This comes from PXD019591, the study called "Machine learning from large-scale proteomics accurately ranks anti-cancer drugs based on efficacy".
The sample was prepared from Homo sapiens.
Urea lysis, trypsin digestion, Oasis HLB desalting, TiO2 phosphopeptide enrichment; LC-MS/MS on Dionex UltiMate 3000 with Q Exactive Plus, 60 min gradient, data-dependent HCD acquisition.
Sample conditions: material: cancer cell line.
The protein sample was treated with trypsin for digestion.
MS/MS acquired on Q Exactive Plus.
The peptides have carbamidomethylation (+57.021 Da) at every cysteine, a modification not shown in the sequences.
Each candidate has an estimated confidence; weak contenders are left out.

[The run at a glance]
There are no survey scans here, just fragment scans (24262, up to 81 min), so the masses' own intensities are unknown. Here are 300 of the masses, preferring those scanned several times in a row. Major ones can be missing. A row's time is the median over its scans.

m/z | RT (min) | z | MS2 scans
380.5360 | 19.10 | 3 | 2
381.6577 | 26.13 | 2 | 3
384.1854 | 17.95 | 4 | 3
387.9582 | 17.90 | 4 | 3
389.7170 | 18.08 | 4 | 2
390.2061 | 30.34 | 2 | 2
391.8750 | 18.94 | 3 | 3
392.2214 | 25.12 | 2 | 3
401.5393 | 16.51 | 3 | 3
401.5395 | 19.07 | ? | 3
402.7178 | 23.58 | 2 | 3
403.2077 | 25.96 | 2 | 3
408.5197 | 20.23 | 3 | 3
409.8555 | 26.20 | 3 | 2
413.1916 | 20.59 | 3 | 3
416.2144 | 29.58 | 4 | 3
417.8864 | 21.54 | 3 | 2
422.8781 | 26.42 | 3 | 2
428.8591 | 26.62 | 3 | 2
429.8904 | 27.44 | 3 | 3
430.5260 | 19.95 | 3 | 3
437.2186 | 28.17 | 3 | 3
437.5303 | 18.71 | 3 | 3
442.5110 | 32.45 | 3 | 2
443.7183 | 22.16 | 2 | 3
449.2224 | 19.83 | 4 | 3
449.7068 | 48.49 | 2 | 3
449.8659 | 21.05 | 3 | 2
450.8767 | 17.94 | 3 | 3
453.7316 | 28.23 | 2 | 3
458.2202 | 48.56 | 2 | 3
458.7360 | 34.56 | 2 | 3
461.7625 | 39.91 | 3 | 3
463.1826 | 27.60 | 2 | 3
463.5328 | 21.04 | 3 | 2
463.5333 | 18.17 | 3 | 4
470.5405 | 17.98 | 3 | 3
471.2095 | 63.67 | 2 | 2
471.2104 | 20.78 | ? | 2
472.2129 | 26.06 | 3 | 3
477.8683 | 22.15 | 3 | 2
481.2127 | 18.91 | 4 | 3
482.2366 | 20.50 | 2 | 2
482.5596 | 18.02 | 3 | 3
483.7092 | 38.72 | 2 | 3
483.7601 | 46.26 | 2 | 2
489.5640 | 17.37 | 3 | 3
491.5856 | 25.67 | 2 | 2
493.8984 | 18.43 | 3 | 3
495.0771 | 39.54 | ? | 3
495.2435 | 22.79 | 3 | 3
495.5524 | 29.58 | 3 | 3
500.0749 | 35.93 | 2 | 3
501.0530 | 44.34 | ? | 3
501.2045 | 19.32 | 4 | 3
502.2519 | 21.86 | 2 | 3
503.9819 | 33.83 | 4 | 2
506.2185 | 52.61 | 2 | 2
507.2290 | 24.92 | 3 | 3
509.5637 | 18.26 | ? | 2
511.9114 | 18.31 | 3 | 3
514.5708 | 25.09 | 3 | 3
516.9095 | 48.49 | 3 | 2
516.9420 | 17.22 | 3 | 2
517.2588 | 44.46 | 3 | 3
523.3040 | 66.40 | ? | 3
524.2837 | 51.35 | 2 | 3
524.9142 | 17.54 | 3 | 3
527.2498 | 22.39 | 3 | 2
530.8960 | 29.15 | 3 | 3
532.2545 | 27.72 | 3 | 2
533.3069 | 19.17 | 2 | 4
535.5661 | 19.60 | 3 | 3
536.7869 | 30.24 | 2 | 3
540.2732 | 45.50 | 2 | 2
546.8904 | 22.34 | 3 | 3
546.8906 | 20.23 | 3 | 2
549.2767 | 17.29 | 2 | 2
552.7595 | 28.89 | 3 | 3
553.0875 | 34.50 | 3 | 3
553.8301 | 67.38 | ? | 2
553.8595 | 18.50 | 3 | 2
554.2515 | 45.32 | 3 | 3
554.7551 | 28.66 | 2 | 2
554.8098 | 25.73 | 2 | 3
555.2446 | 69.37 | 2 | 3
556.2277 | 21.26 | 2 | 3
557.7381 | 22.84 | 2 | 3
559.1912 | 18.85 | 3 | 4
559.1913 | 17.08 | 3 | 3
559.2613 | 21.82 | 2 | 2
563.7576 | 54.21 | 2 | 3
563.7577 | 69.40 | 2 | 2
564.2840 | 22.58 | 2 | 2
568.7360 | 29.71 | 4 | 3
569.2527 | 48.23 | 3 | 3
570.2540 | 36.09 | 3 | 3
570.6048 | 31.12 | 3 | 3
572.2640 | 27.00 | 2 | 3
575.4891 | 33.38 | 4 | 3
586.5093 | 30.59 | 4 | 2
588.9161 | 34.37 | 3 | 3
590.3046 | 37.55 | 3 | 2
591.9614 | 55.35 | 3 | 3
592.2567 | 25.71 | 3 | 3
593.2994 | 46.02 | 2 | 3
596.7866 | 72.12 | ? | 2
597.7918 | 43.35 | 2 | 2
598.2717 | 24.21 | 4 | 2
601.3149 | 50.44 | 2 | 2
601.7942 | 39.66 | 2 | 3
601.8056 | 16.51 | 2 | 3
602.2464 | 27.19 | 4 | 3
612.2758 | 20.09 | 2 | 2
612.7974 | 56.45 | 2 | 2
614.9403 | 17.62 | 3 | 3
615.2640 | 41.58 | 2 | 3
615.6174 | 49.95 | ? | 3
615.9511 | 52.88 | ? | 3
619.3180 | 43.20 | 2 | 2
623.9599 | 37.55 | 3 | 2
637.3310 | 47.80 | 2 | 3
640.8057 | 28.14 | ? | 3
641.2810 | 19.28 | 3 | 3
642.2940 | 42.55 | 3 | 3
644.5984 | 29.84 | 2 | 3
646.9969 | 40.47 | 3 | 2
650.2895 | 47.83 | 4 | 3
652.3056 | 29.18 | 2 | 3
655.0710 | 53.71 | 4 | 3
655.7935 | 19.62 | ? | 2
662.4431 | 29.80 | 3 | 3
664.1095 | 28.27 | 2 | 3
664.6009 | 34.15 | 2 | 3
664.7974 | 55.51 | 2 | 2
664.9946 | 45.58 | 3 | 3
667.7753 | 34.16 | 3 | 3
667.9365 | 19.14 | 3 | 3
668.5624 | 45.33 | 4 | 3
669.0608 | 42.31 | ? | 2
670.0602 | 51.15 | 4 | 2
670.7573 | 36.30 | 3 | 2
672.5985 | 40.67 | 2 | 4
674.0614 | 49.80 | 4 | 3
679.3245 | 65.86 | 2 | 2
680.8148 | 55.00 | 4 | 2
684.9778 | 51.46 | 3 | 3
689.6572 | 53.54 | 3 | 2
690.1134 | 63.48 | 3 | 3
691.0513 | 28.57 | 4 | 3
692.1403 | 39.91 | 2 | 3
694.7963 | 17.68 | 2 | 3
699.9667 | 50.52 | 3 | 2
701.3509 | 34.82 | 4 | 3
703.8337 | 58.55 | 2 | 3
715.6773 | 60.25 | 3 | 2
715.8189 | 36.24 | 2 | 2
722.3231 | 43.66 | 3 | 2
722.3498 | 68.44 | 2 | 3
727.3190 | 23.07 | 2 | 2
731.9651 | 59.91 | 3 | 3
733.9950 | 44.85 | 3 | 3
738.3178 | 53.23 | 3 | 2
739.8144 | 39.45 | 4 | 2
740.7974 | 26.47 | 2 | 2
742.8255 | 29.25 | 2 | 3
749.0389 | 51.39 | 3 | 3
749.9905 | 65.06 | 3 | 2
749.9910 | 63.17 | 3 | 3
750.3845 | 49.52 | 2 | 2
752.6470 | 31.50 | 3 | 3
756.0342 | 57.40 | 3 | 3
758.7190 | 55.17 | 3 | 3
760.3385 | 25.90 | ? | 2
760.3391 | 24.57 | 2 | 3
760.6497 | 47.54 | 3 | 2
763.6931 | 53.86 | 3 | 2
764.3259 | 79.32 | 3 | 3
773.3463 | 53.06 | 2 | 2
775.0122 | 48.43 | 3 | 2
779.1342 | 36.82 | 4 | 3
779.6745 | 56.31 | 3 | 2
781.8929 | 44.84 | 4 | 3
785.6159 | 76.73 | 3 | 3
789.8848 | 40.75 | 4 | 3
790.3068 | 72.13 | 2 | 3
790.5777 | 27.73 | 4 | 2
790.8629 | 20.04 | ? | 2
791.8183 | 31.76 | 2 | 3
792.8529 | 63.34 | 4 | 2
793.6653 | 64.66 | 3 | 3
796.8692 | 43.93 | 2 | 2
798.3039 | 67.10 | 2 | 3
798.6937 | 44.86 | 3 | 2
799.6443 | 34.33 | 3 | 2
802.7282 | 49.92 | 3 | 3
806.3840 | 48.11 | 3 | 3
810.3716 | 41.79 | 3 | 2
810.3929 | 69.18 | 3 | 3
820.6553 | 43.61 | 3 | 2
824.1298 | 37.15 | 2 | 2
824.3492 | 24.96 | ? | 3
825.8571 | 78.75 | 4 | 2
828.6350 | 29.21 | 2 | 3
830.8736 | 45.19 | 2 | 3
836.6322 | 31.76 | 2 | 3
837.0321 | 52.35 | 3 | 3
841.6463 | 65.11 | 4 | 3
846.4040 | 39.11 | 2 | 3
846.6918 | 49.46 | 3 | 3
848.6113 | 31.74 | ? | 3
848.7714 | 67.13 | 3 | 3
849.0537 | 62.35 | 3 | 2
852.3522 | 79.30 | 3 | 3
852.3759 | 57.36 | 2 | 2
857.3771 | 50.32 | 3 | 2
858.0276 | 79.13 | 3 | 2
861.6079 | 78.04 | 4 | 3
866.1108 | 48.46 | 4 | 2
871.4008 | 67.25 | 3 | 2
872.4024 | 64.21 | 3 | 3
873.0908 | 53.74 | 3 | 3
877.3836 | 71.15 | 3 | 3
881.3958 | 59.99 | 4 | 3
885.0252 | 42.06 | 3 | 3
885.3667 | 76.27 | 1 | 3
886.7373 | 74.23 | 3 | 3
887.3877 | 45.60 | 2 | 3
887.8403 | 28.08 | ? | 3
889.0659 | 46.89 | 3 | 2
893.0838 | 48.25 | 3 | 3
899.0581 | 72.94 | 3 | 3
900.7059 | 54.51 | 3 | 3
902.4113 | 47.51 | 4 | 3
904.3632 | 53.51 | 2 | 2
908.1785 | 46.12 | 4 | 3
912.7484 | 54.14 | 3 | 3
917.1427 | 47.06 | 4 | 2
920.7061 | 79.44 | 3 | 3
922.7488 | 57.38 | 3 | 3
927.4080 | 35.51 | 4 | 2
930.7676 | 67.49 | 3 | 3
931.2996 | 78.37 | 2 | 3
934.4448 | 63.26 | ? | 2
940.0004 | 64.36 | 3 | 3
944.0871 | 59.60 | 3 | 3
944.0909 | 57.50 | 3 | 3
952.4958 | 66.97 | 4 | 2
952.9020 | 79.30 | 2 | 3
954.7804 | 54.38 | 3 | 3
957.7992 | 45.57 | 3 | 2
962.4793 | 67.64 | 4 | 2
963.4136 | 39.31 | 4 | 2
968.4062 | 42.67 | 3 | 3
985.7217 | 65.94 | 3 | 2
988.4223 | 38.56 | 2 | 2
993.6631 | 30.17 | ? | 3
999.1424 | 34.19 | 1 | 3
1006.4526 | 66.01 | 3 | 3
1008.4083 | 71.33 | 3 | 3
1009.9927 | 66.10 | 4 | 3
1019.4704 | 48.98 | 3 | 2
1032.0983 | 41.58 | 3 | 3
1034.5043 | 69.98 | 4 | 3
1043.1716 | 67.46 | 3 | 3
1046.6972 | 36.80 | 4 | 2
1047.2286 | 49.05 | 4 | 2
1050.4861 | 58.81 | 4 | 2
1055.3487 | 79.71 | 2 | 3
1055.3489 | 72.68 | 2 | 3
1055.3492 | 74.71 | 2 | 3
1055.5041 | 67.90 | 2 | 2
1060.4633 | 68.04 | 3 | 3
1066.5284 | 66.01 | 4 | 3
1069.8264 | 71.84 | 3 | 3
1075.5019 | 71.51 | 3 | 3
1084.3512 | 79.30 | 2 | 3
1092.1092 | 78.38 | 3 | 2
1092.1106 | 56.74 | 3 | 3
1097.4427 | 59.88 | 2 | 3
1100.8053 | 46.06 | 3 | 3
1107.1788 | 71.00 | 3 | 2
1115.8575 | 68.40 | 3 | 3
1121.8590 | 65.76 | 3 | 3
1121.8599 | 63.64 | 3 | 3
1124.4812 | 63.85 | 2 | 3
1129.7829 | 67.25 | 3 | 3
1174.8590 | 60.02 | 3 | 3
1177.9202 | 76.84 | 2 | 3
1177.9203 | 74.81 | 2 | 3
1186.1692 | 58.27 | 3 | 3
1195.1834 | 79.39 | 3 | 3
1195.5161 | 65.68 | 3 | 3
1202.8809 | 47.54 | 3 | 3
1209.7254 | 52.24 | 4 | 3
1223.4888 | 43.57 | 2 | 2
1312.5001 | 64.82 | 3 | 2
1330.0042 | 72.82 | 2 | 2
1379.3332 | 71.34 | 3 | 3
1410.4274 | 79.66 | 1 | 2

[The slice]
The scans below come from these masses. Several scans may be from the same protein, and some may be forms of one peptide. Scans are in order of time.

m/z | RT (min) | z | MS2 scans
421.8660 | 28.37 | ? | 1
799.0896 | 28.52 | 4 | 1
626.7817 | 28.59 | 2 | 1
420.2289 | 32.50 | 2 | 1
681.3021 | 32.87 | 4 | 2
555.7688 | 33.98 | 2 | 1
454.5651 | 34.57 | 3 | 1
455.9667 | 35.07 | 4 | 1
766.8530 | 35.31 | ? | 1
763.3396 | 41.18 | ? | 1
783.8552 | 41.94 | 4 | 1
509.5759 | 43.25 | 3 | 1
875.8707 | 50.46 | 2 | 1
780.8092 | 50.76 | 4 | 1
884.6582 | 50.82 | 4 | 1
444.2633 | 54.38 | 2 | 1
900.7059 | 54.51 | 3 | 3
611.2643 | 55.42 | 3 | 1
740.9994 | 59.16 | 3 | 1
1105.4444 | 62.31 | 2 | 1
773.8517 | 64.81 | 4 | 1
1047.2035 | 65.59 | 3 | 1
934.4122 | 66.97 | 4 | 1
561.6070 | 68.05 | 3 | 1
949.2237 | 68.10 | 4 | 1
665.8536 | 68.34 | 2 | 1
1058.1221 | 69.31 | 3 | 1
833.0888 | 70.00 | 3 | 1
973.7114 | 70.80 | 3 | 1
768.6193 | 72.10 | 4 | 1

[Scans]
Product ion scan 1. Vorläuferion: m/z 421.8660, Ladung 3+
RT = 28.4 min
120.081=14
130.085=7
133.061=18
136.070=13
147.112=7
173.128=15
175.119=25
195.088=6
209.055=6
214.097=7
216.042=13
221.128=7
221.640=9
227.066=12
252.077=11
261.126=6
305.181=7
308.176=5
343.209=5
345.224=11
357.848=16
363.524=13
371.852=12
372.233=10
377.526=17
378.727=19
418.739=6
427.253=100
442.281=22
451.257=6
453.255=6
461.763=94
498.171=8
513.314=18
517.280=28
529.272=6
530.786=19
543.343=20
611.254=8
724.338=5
Possible sequences:
1. DQS[+79.9663]PSRAPGLR | secure, 99%
Source protein: Heme oxygenase 1 (HMOX1, P09601)
Interpreted peaks:
m/z 175.119: y1
m/z 345.224: y3
m/z 442.281: y4
m/z 221.640: y4++
m/z 513.314: y5
m/z 378.727: y7++
m/z 427.253: y8++
m/z 418.739: y8-NH3++
m/z 461.763: y9-H3PO4++
m/z 227.066: b2-NH3
m/z 724.338: b7-H3PO4

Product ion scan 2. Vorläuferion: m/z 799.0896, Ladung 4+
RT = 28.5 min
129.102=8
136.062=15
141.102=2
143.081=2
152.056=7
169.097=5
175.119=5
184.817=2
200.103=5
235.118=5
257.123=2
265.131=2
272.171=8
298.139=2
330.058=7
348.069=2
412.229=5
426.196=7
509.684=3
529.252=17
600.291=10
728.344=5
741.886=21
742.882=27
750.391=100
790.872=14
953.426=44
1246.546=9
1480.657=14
Possible sequences:
1. AGQPHSSS[+79.9663]DAAQAPAEQPHSSSDAAQAPCPR | outside chance, 30%
2. AGQPHS[+79.9663]SSDAAQAPAEQPHSSSDAAQAPCPR | outside chance, 30%
3. AGQPHSS[+79.9663]SDAAQAPAEQPHSSSDAAQAPCPR | outside chance, 30%
Source protein: DNA-3-methyladenine glycosylase (MPG, P29372)
Interpreted peaks under the best match:
m/z 175.119: y1
m/z 272.171: y2
m/z 529.252: y4
m/z 265.131: y4++
m/z 600.291: y5
m/z 728.344: y6
m/z 1246.546: y12
m/z 1480.657: y14
m/z 953.426: y18++
m/z 257.123: b3
m/z 509.684: b10++
m/z 298.139: PAE internal
m/z 426.196: PAEQ internal

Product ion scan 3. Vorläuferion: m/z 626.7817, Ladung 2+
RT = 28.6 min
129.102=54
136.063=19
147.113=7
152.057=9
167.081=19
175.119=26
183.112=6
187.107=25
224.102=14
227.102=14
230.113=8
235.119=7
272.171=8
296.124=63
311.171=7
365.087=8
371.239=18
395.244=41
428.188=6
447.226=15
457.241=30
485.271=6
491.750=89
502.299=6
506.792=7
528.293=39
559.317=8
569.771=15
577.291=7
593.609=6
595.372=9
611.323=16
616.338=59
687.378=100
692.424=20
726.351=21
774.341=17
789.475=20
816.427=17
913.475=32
Possible sequences:
1. ATS[+79.9663]PEAGGGGGALK | probable, 95%
Source protein: Mitogen-activated protein kinase kinase kinase 1 (MAP3K1, Q13233)
Interpreted peaks:
m/z 147.113: y1
m/z 502.299: y6
m/z 559.317: y7
m/z 616.338: y8
m/z 687.378: y9
m/z 816.427: y10
m/z 913.475: y11
m/z 457.241: y11++
m/z 129.102: y1-H2O
m/z 485.271: y6-NH3
m/z 491.750: y12-H3PO4++

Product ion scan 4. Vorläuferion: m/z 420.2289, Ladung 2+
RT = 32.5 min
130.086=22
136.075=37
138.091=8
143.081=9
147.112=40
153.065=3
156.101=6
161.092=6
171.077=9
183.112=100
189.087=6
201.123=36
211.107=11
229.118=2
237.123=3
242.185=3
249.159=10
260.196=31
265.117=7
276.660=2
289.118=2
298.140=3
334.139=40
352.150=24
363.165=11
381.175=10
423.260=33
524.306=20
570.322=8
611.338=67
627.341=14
Possible sequences:
1. EVSTYIK | probable, 90%
Source protein: Elongation factor 1-alpha 1 (EEF1A1, P68104) (or a close relative)
Interpreted peaks:
m/z 147.112: y1
m/z 260.196: y2
m/z 423.260: y3
m/z 524.306: y4
m/z 611.338: y5
m/z 229.118: b2
m/z 130.086: y1-NH3
m/z 242.185: y2-H2O
m/z 211.107: b2-H2O
m/z 298.140: b3-H2O
m/z 201.123: a2
m/z 161.092: ST-CO internal
m/z 171.077: ST-H2O internal
m/z 189.087: ST internal
m/z 237.123: TY-CO internal
m/z 265.117: TY internal
m/z 334.139: STY-H2O internal
m/z 352.150: STY internal
m/z 136.075: Imm-Y

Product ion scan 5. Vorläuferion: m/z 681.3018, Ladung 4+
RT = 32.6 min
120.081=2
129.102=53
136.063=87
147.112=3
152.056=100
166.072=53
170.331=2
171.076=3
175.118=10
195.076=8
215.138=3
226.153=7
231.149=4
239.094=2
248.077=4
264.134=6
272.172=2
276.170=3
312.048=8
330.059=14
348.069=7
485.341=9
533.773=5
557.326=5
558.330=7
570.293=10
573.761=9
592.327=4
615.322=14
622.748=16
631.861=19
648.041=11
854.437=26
Possible sequences: no peptide assigned

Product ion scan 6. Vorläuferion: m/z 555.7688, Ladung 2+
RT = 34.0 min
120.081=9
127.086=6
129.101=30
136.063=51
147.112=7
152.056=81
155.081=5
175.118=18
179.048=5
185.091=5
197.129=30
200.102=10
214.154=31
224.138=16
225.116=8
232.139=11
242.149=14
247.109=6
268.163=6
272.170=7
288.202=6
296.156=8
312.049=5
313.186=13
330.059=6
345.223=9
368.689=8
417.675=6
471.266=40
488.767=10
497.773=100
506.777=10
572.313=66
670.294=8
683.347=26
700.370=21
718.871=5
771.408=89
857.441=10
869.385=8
Possible sequences:
1. QLAQTGS[+79.9663]LGR | probable, 95%
Source protein: SH3 domain-binding protein 1 (SH3BP1, Q9Y3L3)
Interpreted peaks:
m/z 175.118: y1
m/z 232.139: y2
m/z 345.223: y3
m/z 670.294: y6
m/z 869.385: y8
m/z 242.149: b2
m/z 313.186: b3
m/z 471.266: y5-H3PO4
m/z 572.313: y6-H3PO4
m/z 700.370: y7-H3PO4
m/z 771.408: y8-H3PO4
m/z 224.138: b2-H2O
m/z 296.156: b3-NH3
m/z 214.154: a2
m/z 506.777: prec-H3PO4++
m/z 200.102: AQ internal

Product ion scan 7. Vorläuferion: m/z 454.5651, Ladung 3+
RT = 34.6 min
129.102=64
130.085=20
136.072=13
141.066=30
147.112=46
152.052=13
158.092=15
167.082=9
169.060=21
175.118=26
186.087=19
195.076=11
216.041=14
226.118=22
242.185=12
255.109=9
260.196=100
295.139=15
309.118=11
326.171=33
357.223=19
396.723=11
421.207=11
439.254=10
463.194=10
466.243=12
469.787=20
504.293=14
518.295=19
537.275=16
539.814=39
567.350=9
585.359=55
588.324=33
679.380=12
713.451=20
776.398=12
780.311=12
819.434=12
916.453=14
Possible sequences:
1. ANAS[+79.9663]PQKPLDLK | secure, 99%
Source protein: Nuclear receptor corepressor 2 (NCOR2, Q9Y618)
Interpreted peaks:
m/z 147.112: y1
m/z 260.196: y2
m/z 585.359: y5
m/z 713.451: y6
m/z 469.787: y8++
m/z 186.087: b2
m/z 129.102: y1-H2O
m/z 130.085: y1-NH3
m/z 242.185: y2-H2O
m/z 567.350: y5-H2O
m/z 504.293: y9-H3PO4++
m/z 539.814: y10-H3PO4++
m/z 169.060: b2-NH3
m/z 776.398: b8-H3PO4
m/z 158.092: a2
m/z 226.118: PQ internal
m/z 326.171: PLD internal
m/z 439.254: PLDL internal
m/z 679.380: PQKPLD internal

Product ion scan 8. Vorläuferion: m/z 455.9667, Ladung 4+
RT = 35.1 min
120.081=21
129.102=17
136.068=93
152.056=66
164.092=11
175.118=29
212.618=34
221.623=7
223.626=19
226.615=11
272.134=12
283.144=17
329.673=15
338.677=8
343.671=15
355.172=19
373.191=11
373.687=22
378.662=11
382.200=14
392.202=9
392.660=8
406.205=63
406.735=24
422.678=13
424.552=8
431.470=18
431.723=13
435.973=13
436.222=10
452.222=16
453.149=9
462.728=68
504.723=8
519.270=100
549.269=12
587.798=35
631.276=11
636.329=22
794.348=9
Possible sequences:
1. DRT[+79.9663]PPHLLYSDRDR | secure, 99%
Source protein: Putative RNA-binding protein 15B (RBM15B, Q8NDT2)
Interpreted peaks:
m/z 175.118: y1
m/z 223.626: y3++
m/z 462.728: y7++
m/z 519.270: y8++
m/z 587.798: y9++
m/z 392.202: y9+++
m/z 636.329: y10++
m/z 424.552: y10+++
m/z 272.134: b2
m/z 453.149: b3
m/z 392.660: b6++
m/z 631.276: y5-NH3
m/z 794.348: y6-NH3
m/z 355.172: b3-H3PO4
m/z 452.222: b4-H3PO4
m/z 226.615: b4-H3PO4++
m/z 343.671: b6-H3PO4++
m/z 431.470: prec-H3PO4++++
m/z 431.723: prec-H3PO4++++ 13C

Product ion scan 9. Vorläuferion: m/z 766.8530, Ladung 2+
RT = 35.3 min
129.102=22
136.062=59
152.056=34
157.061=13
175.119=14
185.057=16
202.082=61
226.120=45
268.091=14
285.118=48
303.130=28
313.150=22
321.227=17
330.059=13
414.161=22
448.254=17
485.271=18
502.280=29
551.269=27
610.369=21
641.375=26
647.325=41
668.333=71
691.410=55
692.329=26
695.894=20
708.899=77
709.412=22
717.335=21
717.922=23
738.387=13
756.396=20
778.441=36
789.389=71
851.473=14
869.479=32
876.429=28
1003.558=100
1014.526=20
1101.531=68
Possible sequences:
1. SNTEPQSPPIAS[+79.9663]PK | probable, 90%
Source protein: TATA element modulatory factor (TMF1, P82094)
Interpreted peaks:
m/z 789.389: y7
m/z 1101.531: y10
m/z 551.269: y10++
m/z 202.082: b2
m/z 303.130: b3
m/z 129.102: y1-H2O
m/z 691.410: y7-H3PO4
m/z 778.441: y8-H3PO4
m/z 1003.558: y10-H3PO4
m/z 502.280: y10-H3PO4++
m/z 185.057: b2-NH3
m/z 285.118: b3-H2O
m/z 414.161: b4-H2O
m/z 226.120: PQ internal
m/z 313.150: PQS internal

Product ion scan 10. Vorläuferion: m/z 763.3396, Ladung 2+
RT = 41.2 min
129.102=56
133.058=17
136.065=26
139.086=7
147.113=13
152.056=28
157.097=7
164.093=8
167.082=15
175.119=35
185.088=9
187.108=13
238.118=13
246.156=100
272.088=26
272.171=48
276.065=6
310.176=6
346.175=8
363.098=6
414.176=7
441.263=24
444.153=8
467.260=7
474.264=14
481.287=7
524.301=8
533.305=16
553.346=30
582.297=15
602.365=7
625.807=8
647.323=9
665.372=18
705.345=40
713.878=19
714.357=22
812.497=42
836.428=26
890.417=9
Possible sequences:
1. DCSPSS[+79.9663]PLKLDAR | probable, 95%
Source protein: DmX-like protein 1 (DMXL1, Q9Y485)
Interpreted peaks:
m/z 175.119: y1
m/z 246.156: y2
m/z 474.264: y4
m/z 602.365: y5
m/z 812.497: y7
m/z 582.297: y10++
m/z 625.807: y11++
m/z 276.065: b2
m/z 363.098: b3
m/z 441.263: y8-H3PO4++
m/z 533.305: y10-H3PO4++
m/z 714.357: prec-H3PO4++

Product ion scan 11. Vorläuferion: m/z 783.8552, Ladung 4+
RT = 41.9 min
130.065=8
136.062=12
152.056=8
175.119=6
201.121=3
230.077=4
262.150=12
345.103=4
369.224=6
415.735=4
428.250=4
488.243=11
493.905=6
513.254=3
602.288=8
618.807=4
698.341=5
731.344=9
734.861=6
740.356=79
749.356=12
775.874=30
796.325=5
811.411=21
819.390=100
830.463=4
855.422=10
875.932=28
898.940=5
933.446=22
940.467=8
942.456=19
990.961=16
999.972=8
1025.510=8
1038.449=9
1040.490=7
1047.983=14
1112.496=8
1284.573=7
Possible sequences:
1. KALDS[+79.9663]NSLENDDLSAPGREPGHFNPESR | favoured, 65%
2. KALDSNS[+79.9663]LENDDLSAPGREPGHFNPESR | outside chance, 30%
Source protein: Leucine-rich repeat flightless-interacting protein 1 (LRRFIP1, Q32MZ4)
Interpreted peaks under the best match:
m/z 175.119: y1
m/z 262.150: y2
m/z 488.243: y4
m/z 602.288: y5
m/z 749.356: y6
m/z 1040.490: y9
m/z 740.356: y13++
m/z 493.905: y13+++
m/z 775.874: y14++
m/z 819.390: y15++
m/z 875.932: y16++
m/z 933.446: y17++
m/z 990.961: y18++
m/z 1047.983: y19++
m/z 1112.496: y20++
m/z 428.250: b4
m/z 796.325: b7
m/z 1038.449: b9
m/z 731.344: y6-H2O
m/z 698.341: b7-H3PO4
m/z 940.467: b9-H3PO4
m/z 1284.573: b12-H3PO4
m/z 201.121: SL internal
m/z 230.077: ND internal
m/z 345.103: NDD internal

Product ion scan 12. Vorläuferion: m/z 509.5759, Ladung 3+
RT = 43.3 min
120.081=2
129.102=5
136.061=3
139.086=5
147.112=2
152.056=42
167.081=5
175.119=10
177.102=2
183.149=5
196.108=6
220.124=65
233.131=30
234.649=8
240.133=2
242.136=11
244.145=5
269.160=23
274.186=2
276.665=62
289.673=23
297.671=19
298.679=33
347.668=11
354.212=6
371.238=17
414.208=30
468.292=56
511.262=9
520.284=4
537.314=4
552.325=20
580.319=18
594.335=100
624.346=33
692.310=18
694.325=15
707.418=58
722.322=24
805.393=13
Possible sequences:
1. RSTS[+79.9663]PIIGS[+79.9663]PPVR | favoured, 75%
2. RST[+79.9663]SPIIGS[+79.9663]PPVR | outside chance, 15%
3. RS[+79.9663]TSPIIGS[+79.9663]PPVR | outside chance, 5%
Source protein: Protein PAT1 homolog 1 (PATL1, Q86TB9)
Interpreted peaks under the best match:
m/z 175.119: y1
m/z 274.186: y2
m/z 371.238: y3
m/z 468.292: y4
m/z 234.649: y4++
m/z 692.310: y6
m/z 805.393: y7
m/z 722.322: b6
m/z 354.212: y3-NH3
m/z 537.314: y5-H3PO4
m/z 269.160: y5-H3PO4++
m/z 594.335: y6-H3PO4
m/z 297.671: y6-H3PO4++
m/z 707.418: y7-H3PO4
m/z 414.208: b4-H3PO4
m/z 511.262: b5-H3PO4
m/z 624.346: b6-H3PO4
m/z 694.325: a6

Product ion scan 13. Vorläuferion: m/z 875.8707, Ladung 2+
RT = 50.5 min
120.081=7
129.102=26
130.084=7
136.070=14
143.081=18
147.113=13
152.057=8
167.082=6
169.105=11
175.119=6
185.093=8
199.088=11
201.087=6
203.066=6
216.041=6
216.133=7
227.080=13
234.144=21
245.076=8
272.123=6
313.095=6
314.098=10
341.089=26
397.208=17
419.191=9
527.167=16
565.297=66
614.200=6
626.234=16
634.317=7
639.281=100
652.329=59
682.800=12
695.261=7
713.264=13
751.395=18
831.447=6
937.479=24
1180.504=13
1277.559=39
Possible sequences:
1. AAEDSPY[+79.9663]WVSPAYSK | secure, 99%
Source protein: WD repeat-containing protein 70 (WDR70, Q9NW82)
Interpreted peaks:
m/z 147.113: y1
m/z 234.144: y2
m/z 397.208: y3
m/z 565.297: y5
m/z 652.329: y6
m/z 751.395: y7
m/z 937.479: y8
m/z 1180.504: y9
m/z 1277.559: y10
m/z 639.281: y10++
m/z 682.800: y11++
m/z 143.081: b2
m/z 272.123: b3
m/z 129.102: y1-H2O
m/z 130.084: y1-NH3
m/z 216.133: y2-H2O
m/z 634.317: y6-H2O
m/z 167.082: SP-H2O internal
m/z 185.093: SP internal
m/z 201.087: AE internal
m/z 203.066: DS internal
m/z 245.076: ED internal
m/z 313.095: PY[+79.9663]-CO internal
m/z 341.089: PY[+79.9663] internal
m/z 419.191: SPAY internal
m/z 527.167: PY[+79.9663]W internal
m/z 614.200: SPY[+79.9663]W internal
m/z 626.234: PY[+79.9663]WV internal
m/z 713.264: PY[+79.9663]WVS internal
m/z 216.041: Imm-Y(ph)

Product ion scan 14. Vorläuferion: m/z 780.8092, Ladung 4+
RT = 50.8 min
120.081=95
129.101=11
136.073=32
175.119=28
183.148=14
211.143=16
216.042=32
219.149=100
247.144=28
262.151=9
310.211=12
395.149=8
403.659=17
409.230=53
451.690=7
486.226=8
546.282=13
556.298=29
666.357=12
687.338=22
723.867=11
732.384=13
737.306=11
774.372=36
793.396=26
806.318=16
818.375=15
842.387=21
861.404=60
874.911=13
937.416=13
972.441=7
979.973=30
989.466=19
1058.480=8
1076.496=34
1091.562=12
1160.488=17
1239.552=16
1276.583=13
Possible sequences:
1. FVEGVDS[+79.9663]DYHDENMYYSQSSMFPHR | uncertain, 45%
2. FVEGVDSDY[+79.9663]HDENMYYSQSSMFPHR | outside chance, 30%
3. FVEGVDSDYHDENMY[+79.9663]YSQSSMFPHR | outside chance, 10%
Source protein: CCR4-NOT transcription complex subunit 2 (CNOT2, Q9NZN8)
Interpreted peaks under the best match:
m/z 175.119: y1
m/z 409.230: y3
m/z 556.298: y4
m/z 687.338: y5
m/z 774.372: y6
m/z 861.404: y7
m/z 989.466: y8
m/z 1076.496: y9
m/z 1239.552: y10
m/z 247.144: b2
m/z 972.441: y8-NH3
m/z 486.226: y8-H2O++
m/z 1058.480: y9-H2O
m/z 219.149: a2
m/z 120.081: Imm-F
m/z 136.073: Imm-Y

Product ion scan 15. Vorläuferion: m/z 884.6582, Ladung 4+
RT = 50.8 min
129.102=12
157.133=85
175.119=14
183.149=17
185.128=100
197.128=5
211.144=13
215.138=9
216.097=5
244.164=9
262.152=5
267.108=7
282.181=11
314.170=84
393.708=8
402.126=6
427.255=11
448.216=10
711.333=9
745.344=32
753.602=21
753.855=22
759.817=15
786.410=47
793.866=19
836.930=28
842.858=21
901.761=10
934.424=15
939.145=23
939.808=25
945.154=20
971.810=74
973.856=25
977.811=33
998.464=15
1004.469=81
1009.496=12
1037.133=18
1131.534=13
Possible sequences:
1. ALELPLAASSIPRPRT[+79.9663]PS[+79.9663]PESHRS[+79.9663]PAEGSER | outside chance, 35%
2. ALELPLAAS[+79.9663]SIPRPRTPS[+79.9663]PESHRS[+79.9663]PAEGSER | outside chance, 20%
3. ALELPLAASS[+79.9663]IPRPRTPS[+79.9663]PESHRS[+79.9663]PAEGSER | outside chance, 15%
4. ALELPLAASSIPRPRT[+79.9663]PS[+79.9663]PES[+79.9663]HRSPAEGSER | outside chance, 5%
Source protein: Microtubule-associated protein 1S (MAP1S, Q66K74), if the peptide is right
Interpreted peaks under the best match:
m/z 175.119: y1
m/z 448.216: y4
m/z 745.344: y7
m/z 759.817: y13++
m/z 1037.133: y27+++
m/z 185.128: b2
m/z 314.170: b3
m/z 427.255: b4
m/z 1009.496: b18++
m/z 216.097: y4-NH3++
m/z 842.858: y15-H3PO4++
m/z 157.133: a2
m/z 183.149: LP-CO internal
m/z 211.144: LP internal
m/z 282.181: PLA internal

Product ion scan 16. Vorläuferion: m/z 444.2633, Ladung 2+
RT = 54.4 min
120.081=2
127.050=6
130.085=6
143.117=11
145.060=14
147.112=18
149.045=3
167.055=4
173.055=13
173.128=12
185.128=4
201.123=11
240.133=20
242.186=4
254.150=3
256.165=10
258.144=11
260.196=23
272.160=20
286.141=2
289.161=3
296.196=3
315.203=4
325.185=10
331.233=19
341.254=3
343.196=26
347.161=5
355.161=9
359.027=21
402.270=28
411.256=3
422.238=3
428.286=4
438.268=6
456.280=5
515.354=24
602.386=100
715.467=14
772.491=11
Possible sequences:
1. GITALDGLK | favoured, 70%
Source protein: APRG1 tumor suppressor candidate (APRG1, Q8IVJ8), if the peptide is right
Interpreted peaks:
m/z 147.112: y1
m/z 260.196: y2
m/z 272.160: b3
m/z 343.196: b4
m/z 456.280: b5
m/z 130.085: y1-NH3
m/z 242.186: y2-H2O
m/z 254.150: b3-H2O
m/z 325.185: b4-H2O
m/z 438.268: b5-H2O
m/z 143.117: a2
m/z 315.203: a4
m/z 428.286: a5
m/z 286.141: LDG internal

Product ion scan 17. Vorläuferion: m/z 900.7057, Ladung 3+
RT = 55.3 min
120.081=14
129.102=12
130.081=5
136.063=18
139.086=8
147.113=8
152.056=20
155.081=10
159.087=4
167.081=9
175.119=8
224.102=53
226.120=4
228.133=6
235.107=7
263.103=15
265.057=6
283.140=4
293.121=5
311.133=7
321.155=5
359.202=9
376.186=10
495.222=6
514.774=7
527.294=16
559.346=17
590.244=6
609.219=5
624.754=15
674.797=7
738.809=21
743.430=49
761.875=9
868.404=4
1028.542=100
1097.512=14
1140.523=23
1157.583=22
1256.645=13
Possible sequences:
1. S[+79.9663]PGSGS[+79.9663]QSSGWHEVEPGMPSPTTLK | uncertain, 40%
2. S[+79.9663]PGSGSQS[+79.9663]SGWHEVEPGMPSPTTLK | outside chance, 25%
3. S[+79.9663]PGSGSQSS[+79.9663]GWHEVEPGMPSPTTLK | outside chance, 20%
Source protein: Nuclear factor 1 A-type (NFIA, Q12857)
Interpreted peaks under the best match:
m/z 147.113: y1
m/z 559.346: y5
m/z 743.430: y7
m/z 1028.542: y10
m/z 514.774: y10++
m/z 1157.583: y11
m/z 1256.645: y12
m/z 761.875: y14++
m/z 265.057: b2
m/z 129.102: y1-H2O
m/z 1097.512: y21-H3PO4++
m/z 167.081: b2-H3PO4
m/z 224.102: b3-H3PO4
m/z 311.133: b4-H3PO4
m/z 609.219: b12-H3PO4++
m/z 155.081: PG internal
m/z 495.222: HEVE internal

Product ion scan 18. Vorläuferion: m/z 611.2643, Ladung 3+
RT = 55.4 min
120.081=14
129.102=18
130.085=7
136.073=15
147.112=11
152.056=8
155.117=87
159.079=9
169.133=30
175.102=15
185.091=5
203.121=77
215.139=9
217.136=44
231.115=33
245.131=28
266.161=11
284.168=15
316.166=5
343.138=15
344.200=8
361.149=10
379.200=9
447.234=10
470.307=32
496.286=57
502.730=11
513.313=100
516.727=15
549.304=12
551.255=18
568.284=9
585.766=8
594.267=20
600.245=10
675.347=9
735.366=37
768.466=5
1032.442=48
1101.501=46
Possible sequences:
1. VMLMASPS[+79.9663]MEDLYHK | secure, 99%
Source protein: Cell division cycle and apoptosis regulator protein 1 (CCAR1, Q8IX12)
Interpreted peaks:
m/z 147.112: y1
m/z 284.168: y2
m/z 447.234: y3
m/z 675.347: y5
m/z 600.245: y9++
m/z 231.115: b2
m/z 344.200: b3
m/z 129.102: y1-H2O
m/z 130.085: y1-NH3
m/z 266.161: y2-H2O
m/z 502.730: y8-H3PO4++
m/z 1101.501: y9-H3PO4
m/z 551.255: y9-H3PO4++
m/z 203.121: a2
m/z 316.166: LMA internal

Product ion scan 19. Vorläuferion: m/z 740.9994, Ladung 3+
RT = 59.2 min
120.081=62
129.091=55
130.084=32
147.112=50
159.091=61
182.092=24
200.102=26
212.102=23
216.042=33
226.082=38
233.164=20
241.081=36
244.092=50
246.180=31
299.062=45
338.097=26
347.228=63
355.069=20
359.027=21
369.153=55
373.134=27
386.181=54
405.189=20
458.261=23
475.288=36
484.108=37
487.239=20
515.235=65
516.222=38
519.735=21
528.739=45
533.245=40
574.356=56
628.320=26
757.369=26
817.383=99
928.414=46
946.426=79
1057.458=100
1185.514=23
Possible sequences:
1. QAWFIENEEQEY[+79.9663]VQTVK | secure, 99%
Source protein: Annexin A1 (ANXA1, P04083)
Interpreted peaks:
m/z 147.112: y1
m/z 246.180: y2
m/z 347.228: y3
m/z 475.288: y4
m/z 574.356: y5
m/z 817.383: y6
m/z 946.426: y7
m/z 200.102: b2
m/z 386.181: b3
m/z 533.245: b4
m/z 130.084: y1-NH3
m/z 458.261: y4-NH3
m/z 928.414: y7-H2O
m/z 1057.458: y8-NH3
m/z 528.739: y8-H2O++
m/z 1185.514: y9-H2O
m/z 182.092: b2-H2O
m/z 369.153: b3-NH3
m/z 515.235: b4-H2O
m/z 516.222: b4-NH3
m/z 628.320: b5-H2O
m/z 757.369: b6-H2O
m/z 226.082: EN-H2O internal
m/z 244.092: EN internal
m/z 373.134: ENE internal
m/z 405.189: AWF internal
m/z 120.081: Imm-F
m/z 159.091: Imm-W
m/z 216.042: Imm-Y(ph)

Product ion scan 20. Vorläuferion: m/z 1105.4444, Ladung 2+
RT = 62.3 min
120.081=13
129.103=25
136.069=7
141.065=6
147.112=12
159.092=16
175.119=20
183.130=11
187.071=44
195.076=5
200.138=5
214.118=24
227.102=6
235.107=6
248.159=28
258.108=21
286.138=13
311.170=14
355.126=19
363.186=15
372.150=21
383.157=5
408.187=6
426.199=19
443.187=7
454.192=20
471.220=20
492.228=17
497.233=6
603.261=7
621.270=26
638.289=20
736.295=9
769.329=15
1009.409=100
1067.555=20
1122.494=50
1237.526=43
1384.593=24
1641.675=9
Possible sequences:
1. GEVNAADAFDIGS[+79.9663]FDEEDTK | secure, 99%
Source protein: Beta-adrenergic receptor kinase 1 (GRK2, P25098) (or a close relative)
Interpreted peaks:
m/z 147.112: y1
m/z 248.159: y2
m/z 363.186: y3
m/z 492.228: y4
m/z 621.270: y5
m/z 736.295: y6
m/z 187.071: b2
m/z 286.138: b3
m/z 471.220: b5
m/z 129.103: y1-H2O
m/z 603.261: y5-H2O
m/z 1009.409: y9-H3PO4
m/z 1122.494: y10-H3PO4
m/z 1237.526: y11-H3PO4
m/z 1384.593: y12-H3PO4
m/z 1641.675: y15-H3PO4
m/z 383.157: b4-NH3
m/z 454.192: b5-NH3
m/z 214.118: VN internal
m/z 258.108: AAD internal
m/z 372.150: NAAD internal
m/z 120.081: Imm-F

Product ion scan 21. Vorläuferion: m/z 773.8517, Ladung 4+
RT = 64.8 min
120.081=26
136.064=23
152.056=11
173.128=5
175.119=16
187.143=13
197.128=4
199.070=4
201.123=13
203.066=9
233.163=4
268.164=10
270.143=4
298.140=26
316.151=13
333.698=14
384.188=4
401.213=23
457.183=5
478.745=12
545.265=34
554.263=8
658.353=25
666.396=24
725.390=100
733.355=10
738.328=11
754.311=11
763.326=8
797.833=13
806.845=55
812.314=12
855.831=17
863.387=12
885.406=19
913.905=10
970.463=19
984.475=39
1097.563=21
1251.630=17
Possible sequences:
1. DSLLDGHFVLATLSDTDSHS[+79.9663]QDLGSPER | probable, 95%
Source protein: Cell cycle checkpoint control protein RAD9A (RAD9A, Q99638)
Interpreted peaks:
m/z 175.119: y1
m/z 401.213: y3
m/z 545.265: y5
m/z 658.353: y6
m/z 812.314: y14++
m/z 855.831: y15++
m/z 203.066: b2
m/z 316.151: b3
m/z 885.406: b8
m/z 984.475: b9
m/z 1097.563: b10
m/z 384.188: y3-NH3
m/z 970.463: y9-H3PO4
m/z 554.263: y10-H3PO4++
m/z 763.326: y14-H3PO4++
m/z 806.845: y15-H3PO4++
m/z 863.387: y16-H3PO4++
m/z 913.905: y17-H3PO4++
m/z 298.140: b3-H2O
m/z 1251.630: b12-H2O
m/z 173.128: SL-CO internal
m/z 201.123: SL internal
m/z 457.183: DGHF internal
m/z 120.081: Imm-F

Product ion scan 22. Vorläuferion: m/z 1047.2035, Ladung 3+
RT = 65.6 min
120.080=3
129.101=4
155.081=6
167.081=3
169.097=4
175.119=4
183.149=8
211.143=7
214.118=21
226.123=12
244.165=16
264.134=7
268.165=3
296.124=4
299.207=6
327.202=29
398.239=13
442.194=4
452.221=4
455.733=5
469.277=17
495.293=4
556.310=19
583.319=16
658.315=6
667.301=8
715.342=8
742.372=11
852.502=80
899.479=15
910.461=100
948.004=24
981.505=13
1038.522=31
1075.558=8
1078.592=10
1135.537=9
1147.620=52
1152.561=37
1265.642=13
Possible sequences: unidentified

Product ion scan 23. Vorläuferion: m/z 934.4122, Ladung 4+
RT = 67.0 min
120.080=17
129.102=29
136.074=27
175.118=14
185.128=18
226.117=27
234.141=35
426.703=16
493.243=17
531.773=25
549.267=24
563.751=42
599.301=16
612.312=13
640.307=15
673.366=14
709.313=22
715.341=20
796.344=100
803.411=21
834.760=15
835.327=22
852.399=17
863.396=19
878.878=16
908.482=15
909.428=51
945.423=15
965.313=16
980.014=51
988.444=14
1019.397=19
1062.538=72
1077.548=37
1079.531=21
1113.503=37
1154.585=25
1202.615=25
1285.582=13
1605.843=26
Possible sequences: unassigned

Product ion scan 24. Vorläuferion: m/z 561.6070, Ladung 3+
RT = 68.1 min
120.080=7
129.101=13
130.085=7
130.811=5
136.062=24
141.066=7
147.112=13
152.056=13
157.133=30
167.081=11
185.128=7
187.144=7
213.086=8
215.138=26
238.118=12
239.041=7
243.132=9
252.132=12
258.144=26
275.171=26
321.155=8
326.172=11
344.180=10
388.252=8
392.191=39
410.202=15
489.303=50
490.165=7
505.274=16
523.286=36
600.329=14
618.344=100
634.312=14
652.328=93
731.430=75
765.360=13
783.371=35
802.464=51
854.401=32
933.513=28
Possible sequences:
1. AS[+79.9663]PATIEMAIETLQK | probable, 95%
Source protein: Transcription factor RFX3 (RFX3, P48380)
Interpreted peaks:
m/z 147.112: y1
m/z 275.171: y2
m/z 388.252: y3
m/z 489.303: y4
m/z 618.344: y5
m/z 731.430: y6
m/z 802.464: y7
m/z 933.513: y8
m/z 239.041: b2
m/z 129.101: y1-H2O
m/z 130.085: y1-NH3
m/z 258.144: y2-NH3
m/z 600.329: y5-H2O
m/z 141.066: b2-H3PO4
m/z 238.118: b3-H3PO4
m/z 410.202: b5-H3PO4
m/z 490.165: b5-H2O
m/z 523.286: b6-H3PO4
m/z 652.328: b7-H3PO4
m/z 783.371: b8-H3PO4
m/z 854.401: b9-H3PO4
m/z 157.133: AI-CO internal
m/z 185.128: AI internal
m/z 187.144: TI-CO internal
m/z 215.138: TI internal
m/z 243.132: IE internal
m/z 326.172: TIE-H2O internal
m/z 344.180: TIE internal

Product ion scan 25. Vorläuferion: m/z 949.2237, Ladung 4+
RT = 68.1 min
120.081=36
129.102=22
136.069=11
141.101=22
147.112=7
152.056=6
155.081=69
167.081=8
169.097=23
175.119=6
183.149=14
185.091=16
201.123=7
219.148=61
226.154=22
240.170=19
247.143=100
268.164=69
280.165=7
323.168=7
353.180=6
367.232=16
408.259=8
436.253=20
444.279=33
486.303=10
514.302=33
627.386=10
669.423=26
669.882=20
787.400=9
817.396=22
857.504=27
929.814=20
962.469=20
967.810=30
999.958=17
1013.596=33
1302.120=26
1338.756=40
Possible sequences:
1. VFIPGLPAPS[+79.9663]LTMSNTMPRPST[+79.9663]PLDGVSTPKPLSK | outside chance, 10%
2. VFIPGLPAPS[+79.9663]LTMS[+79.9663]NTMPRPSTPLDGVSTPKPLSK | outside chance, 10%
3. VFIPGLPAPSLTMS[+79.9663]NTMPRPST[+79.9663]PLDGVSTPKPLSK | outside chance, 10%
4. VFIPGLPAPS[+79.9663]LTMSNTMPRPS[+79.9663]TPLDGVSTPKPLSK | outside chance, 5%
Source protein: Anaphase-promoting complex subunit 1 (ANAPC1, Q9H1A4), if the peptide is right
Interpreted peaks under the best match:
m/z 147.112: y1
m/z 444.279: y4
m/z 669.423: y6
m/z 857.504: y8
m/z 1013.596: y10
m/z 1338.756: y13
m/z 669.882: y13++
m/z 247.143: b2
m/z 514.302: b5
m/z 627.386: b6
m/z 129.102: y1-H2O
m/z 219.148: a2
m/z 486.303: a5
m/z 141.101: PA-CO internal
m/z 155.081: PG internal
m/z 167.081: PS-H2O internal
m/z 169.097: PA internal
m/z 185.091: PS internal
m/z 201.123: LS internal
m/z 226.154: PK internal
m/z 268.164: IPG internal
m/z 436.253: PGLPA internal
m/z 120.081: Imm-F

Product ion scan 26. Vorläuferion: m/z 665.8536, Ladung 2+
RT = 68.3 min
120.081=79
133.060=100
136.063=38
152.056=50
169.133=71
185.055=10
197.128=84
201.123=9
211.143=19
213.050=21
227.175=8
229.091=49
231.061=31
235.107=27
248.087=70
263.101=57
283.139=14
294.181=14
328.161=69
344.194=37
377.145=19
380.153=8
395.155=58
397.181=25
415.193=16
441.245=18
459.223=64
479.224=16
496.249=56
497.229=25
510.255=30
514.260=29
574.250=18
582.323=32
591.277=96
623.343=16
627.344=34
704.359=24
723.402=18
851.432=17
Possible sequences:
1. ISVNNVLPVFDN | secure, 99%
Source protein: Cathepsin D (CTSD, P07339)
Interpreted peaks:
m/z 133.060: y1
m/z 248.087: y2
m/z 395.155: y3
m/z 591.277: y5
m/z 704.359: y6
m/z 201.123: b2
m/z 627.344: b6
m/z 231.061: y2-NH3
m/z 377.145: y3-H2O
m/z 574.250: y5-NH3
m/z 723.402: b7-NH3
m/z 328.161: VNN internal
m/z 344.194: PVF internal
m/z 415.193: SVNN internal
m/z 441.245: NNVL internal
m/z 459.223: PVFD internal
m/z 120.081: Imm-F

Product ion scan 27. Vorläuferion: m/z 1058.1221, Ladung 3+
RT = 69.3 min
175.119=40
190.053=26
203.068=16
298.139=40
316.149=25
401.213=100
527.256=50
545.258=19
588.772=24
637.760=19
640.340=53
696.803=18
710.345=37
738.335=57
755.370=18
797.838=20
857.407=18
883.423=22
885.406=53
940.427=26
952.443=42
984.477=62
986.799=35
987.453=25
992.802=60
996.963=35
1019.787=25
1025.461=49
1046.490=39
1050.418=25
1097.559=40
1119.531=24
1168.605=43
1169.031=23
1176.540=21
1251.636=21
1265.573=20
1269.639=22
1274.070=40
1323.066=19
Against scan 21, the neutral mass is about 79.97 Da heavier. The peaks in common include scan 21's b2, b3, b8, b9, b10, y1 and y3.
Possible sequences:
1. DSLLDGHFVLATLSDTDSHS[+79.9663]QDLGS[+79.9663]PER | favoured, 80%
2. DSLLDGHFVLATLSDTDS[+79.9663]HSQDLGS[+79.9663]PER | outside chance, 15%
Source protein: Cell cycle checkpoint control protein RAD9A (RAD9A, Q99638)
Interpreted peaks under the best match:
m/z 175.119: y1
m/z 401.213: y3
m/z 203.068: b2
m/z 316.149: b3
m/z 738.335: b7
m/z 885.406: b8
m/z 984.477: b9
m/z 1097.559: b10
m/z 1168.605: b11
m/z 1269.639: b12
m/z 527.256: y5-H3PO4
m/z 640.340: y6-H3PO4
m/z 755.370: y7-H3PO4
m/z 883.423: y8-H3PO4
m/z 1050.418: y9-H3PO4
m/z 637.760: y11-H3PO4++
m/z 298.139: b3-H2O
m/z 1251.636: b12-H2O
m/z 1169.031: b22-H3PO4++
m/z 710.345: a7
m/z 857.407: a8
m/z 1025.461: prec-H3PO4+++

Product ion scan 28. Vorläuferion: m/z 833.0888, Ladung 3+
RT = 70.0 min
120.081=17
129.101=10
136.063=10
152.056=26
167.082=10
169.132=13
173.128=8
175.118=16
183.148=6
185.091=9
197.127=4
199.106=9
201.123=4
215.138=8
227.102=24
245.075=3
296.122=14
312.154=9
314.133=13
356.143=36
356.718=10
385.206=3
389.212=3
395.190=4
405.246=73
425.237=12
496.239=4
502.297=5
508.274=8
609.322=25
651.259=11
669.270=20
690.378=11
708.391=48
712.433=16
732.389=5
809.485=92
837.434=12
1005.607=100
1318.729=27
Possible sequences:
1. TT[+79.9663]SLELVPEEPSEPVPPLIVDR | outside chance, 35%
2. T[+79.9663]TSLELVPEEPSEPVPPLIVDR | outside chance, 30%
3. TTS[+79.9663]LELVPEEPSEPVPPLIVDR | outside chance, 25%
Source protein: ATPase family AAA domain-containing protein 2B (ATAD2B, Q9ULI0)
Interpreted peaks under the best match:
m/z 175.118: y1
m/z 389.212: y3
m/z 502.297: y4
m/z 712.433: y6
m/z 356.718: y6++
m/z 809.485: y7
m/z 405.246: y7++
m/z 1005.607: y9
m/z 1318.729: y12
m/z 837.434: y15++
m/z 185.091: b2-H3PO4
m/z 385.206: b4-H3PO4
m/z 169.132: VP-CO internal
m/z 173.128: SL-CO internal
m/z 197.127: VP internal
m/z 199.106: PE-CO internal
m/z 201.123: SL internal
m/z 227.102: PE internal
m/z 296.122: EPS-H2O internal
m/z 314.133: EPS internal
m/z 356.143: PEE internal
m/z 669.270: PEEPSE internal

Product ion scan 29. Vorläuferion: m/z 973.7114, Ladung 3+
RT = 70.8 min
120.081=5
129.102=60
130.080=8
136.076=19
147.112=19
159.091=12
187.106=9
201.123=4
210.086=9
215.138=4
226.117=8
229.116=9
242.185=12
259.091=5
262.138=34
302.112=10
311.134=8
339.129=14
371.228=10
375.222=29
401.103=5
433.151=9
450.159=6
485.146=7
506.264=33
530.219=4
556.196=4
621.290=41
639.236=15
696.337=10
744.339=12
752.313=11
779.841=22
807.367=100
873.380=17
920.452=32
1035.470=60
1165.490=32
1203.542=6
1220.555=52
Possible sequences:
1. LKEEEDEYET[+79.9663]S[+79.9663]GEGQDIWDMLDK | favoured, 80%
2. LKEEEDEY[+79.9663]ETS[+79.9663]GEGQDIWDMLDK | outside chance, 10%
3. LKEEEDEY[+79.9663]ET[+79.9663]SGEGQDIWDMLDK | outside chance, 5%
Source protein: Tyrosyl-DNA phosphodiesterase 1 (TDP1, Q9NUW8)
Interpreted peaks under the best match:
m/z 147.112: y1
m/z 262.138: y2
m/z 375.222: y3
m/z 506.264: y4
m/z 621.290: y5
m/z 807.367: y6
m/z 920.452: y7
m/z 1035.470: y8
m/z 1220.555: y10
m/z 242.185: b2
m/z 371.228: b3
m/z 744.339: b6
m/z 873.380: b7
m/z 1165.490: b9
m/z 129.102: y1-H2O
m/z 1203.542: y10-NH3
m/z 201.123: DI-CO internal
m/z 229.116: DI internal
m/z 259.091: EE internal
m/z 302.112: WD internal
m/z 433.151: WDM internal
m/z 530.219: DIWD internal
m/z 136.076: Imm-Y
m/z 159.091: Imm-W

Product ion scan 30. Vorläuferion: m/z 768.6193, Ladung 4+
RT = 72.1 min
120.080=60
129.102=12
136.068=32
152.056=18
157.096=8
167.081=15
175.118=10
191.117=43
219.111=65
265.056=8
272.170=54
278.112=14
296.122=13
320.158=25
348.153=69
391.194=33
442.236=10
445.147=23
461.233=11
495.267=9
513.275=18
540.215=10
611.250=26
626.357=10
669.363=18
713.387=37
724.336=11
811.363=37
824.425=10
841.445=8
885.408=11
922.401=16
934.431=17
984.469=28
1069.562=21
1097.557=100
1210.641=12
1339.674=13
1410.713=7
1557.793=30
Possible sequences:
1. FAELPEFRPEEVLPS[+79.9663]PTLQSLATS[+79.9663]PR | favoured, 75%
2. FAELPEFRPEEVLPSPT[+79.9663]LQSLATS[+79.9663]PR | outside chance, 5%
3. FAELPEFRPEEVLPS[+79.9663]PTLQSLAT[+79.9663]SPR | outside chance, 5%
Source protein: Protein capicua homolog (CIC, Q96RK0)
Interpreted peaks under the best match:
m/z 175.118: y1
m/z 272.170: y2
m/z 540.215: y4
m/z 611.250: y5
m/z 724.336: y6
m/z 811.363: y7
m/z 219.111: b2
m/z 348.153: b3
m/z 461.233: b4
m/z 1557.793: b13
m/z 442.236: y4-H3PO4
m/z 513.275: y5-H3PO4
m/z 626.357: y6-H3PO4
m/z 713.387: y7-H3PO4
m/z 841.445: y8-H3PO4
m/z 922.401: y8-NH3
m/z 191.117: a2
m/z 320.158: a3
m/z 265.056: PS[+79.9663] internal
m/z 120.080: Imm-F

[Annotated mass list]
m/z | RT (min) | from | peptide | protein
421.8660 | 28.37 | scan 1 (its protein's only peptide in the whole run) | DQS[+79.9663]PSRAPGLR | HMOX1 (rests on one peptide)
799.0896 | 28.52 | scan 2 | AGQPHSSS[+79.9663]DAAQAPAEQPHSSSDAAQAPCPR (site uncertain) | MPG
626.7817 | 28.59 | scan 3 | ATS[+79.9663]PEAGGGGGALK | MAP3K1
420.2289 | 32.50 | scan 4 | EVSTYIK | EEF1A1 (or a close relative)
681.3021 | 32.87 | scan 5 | unknown | -
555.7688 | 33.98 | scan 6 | QLAQTGS[+79.9663]LGR | SH3BP1
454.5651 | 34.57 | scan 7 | ANAS[+79.9663]PQKPLDLK | NCOR2
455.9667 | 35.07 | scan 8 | DRT[+79.9663]PPHLLYSDRDR | RBM15B
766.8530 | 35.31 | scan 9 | SNTEPQSPPIAS[+79.9663]PK | TMF1
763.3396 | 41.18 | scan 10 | DCSPSS[+79.9663]PLKLDAR | DMXL1
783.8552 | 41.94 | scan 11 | KALDS[+79.9663]NSLENDDLSAPGREPGHFNPESR (site uncertain) | LRRFIP1
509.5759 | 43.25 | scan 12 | RSTS[+79.9663]PIIGS[+79.9663]PPVR (site uncertain) | PATL1
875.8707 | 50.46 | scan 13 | AAEDSPY[+79.9663]WVSPAYSK | WDR70
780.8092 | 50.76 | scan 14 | FVEGVDS[+79.9663]DYHDENMYYSQSSMFPHR (site uncertain) | CNOT2
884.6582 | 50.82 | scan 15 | ALELPLAASSIPRPRT[+79.9663]PS[+79.9663]PESHRS[+79.9663]PAEGSER (only a guess) | MAP1S, if the peptide is right
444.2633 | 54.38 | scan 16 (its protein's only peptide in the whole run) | GITALDGLK (uncertain) | APRG1, if the peptide is right (rests on one peptide)
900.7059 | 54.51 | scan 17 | S[+79.9663]PGSGS[+79.9663]QSSGWHEVEPGMPSPTTLK (site uncertain) | NFIA
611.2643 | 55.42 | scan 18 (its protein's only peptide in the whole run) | VMLMASPS[+79.9663]MEDLYHK | CCAR1 (rests on one peptide)
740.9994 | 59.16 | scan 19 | QAWFIENEEQEY[+79.9663]VQTVK | ANXA1
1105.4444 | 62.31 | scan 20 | GEVNAADAFDIGS[+79.9663]FDEEDTK | GRK2 (or a close relative)
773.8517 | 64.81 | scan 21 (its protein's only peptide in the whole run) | DSLLDGHFVLATLSDTDSHS[+79.9663]QDLGSPER | RAD9A (rests on one peptide)
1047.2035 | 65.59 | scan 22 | unknown | -
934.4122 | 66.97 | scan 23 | unknown | -
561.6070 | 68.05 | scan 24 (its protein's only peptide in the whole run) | AS[+79.9663]PATIEMAIETLQK | RFX3 (rests on one peptide)
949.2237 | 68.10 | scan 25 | VFIPGLPAPS[+79.9663]LTMSNTMPRPST[+79.9663]PLDGVSTPKPLSK (only a guess) | ANAPC1, if the peptide is right
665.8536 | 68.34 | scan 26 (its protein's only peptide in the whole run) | ISVNNVLPVFDN | CTSD (rests on one peptide)
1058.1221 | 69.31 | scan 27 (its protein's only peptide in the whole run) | DSLLDGHFVLATLSDTDSHS[+79.9663]QDLGS[+79.9663]PER (site uncertain) | RAD9A (rests on one peptide)
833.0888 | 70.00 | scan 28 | TT[+79.9663]SLELVPEEPSEPVPPLIVDR (site uncertain) | ATAD2B
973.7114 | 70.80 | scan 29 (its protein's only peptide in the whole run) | LKEEEDEYET[+79.9663]S[+79.9663]GEGQDIWDMLDK (site uncertain) | TDP1 (rests on one peptide)
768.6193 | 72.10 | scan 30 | FAELPEFRPEEVLPS[+79.9663]PTLQSLATS[+79.9663]PR (site uncertain) | CIC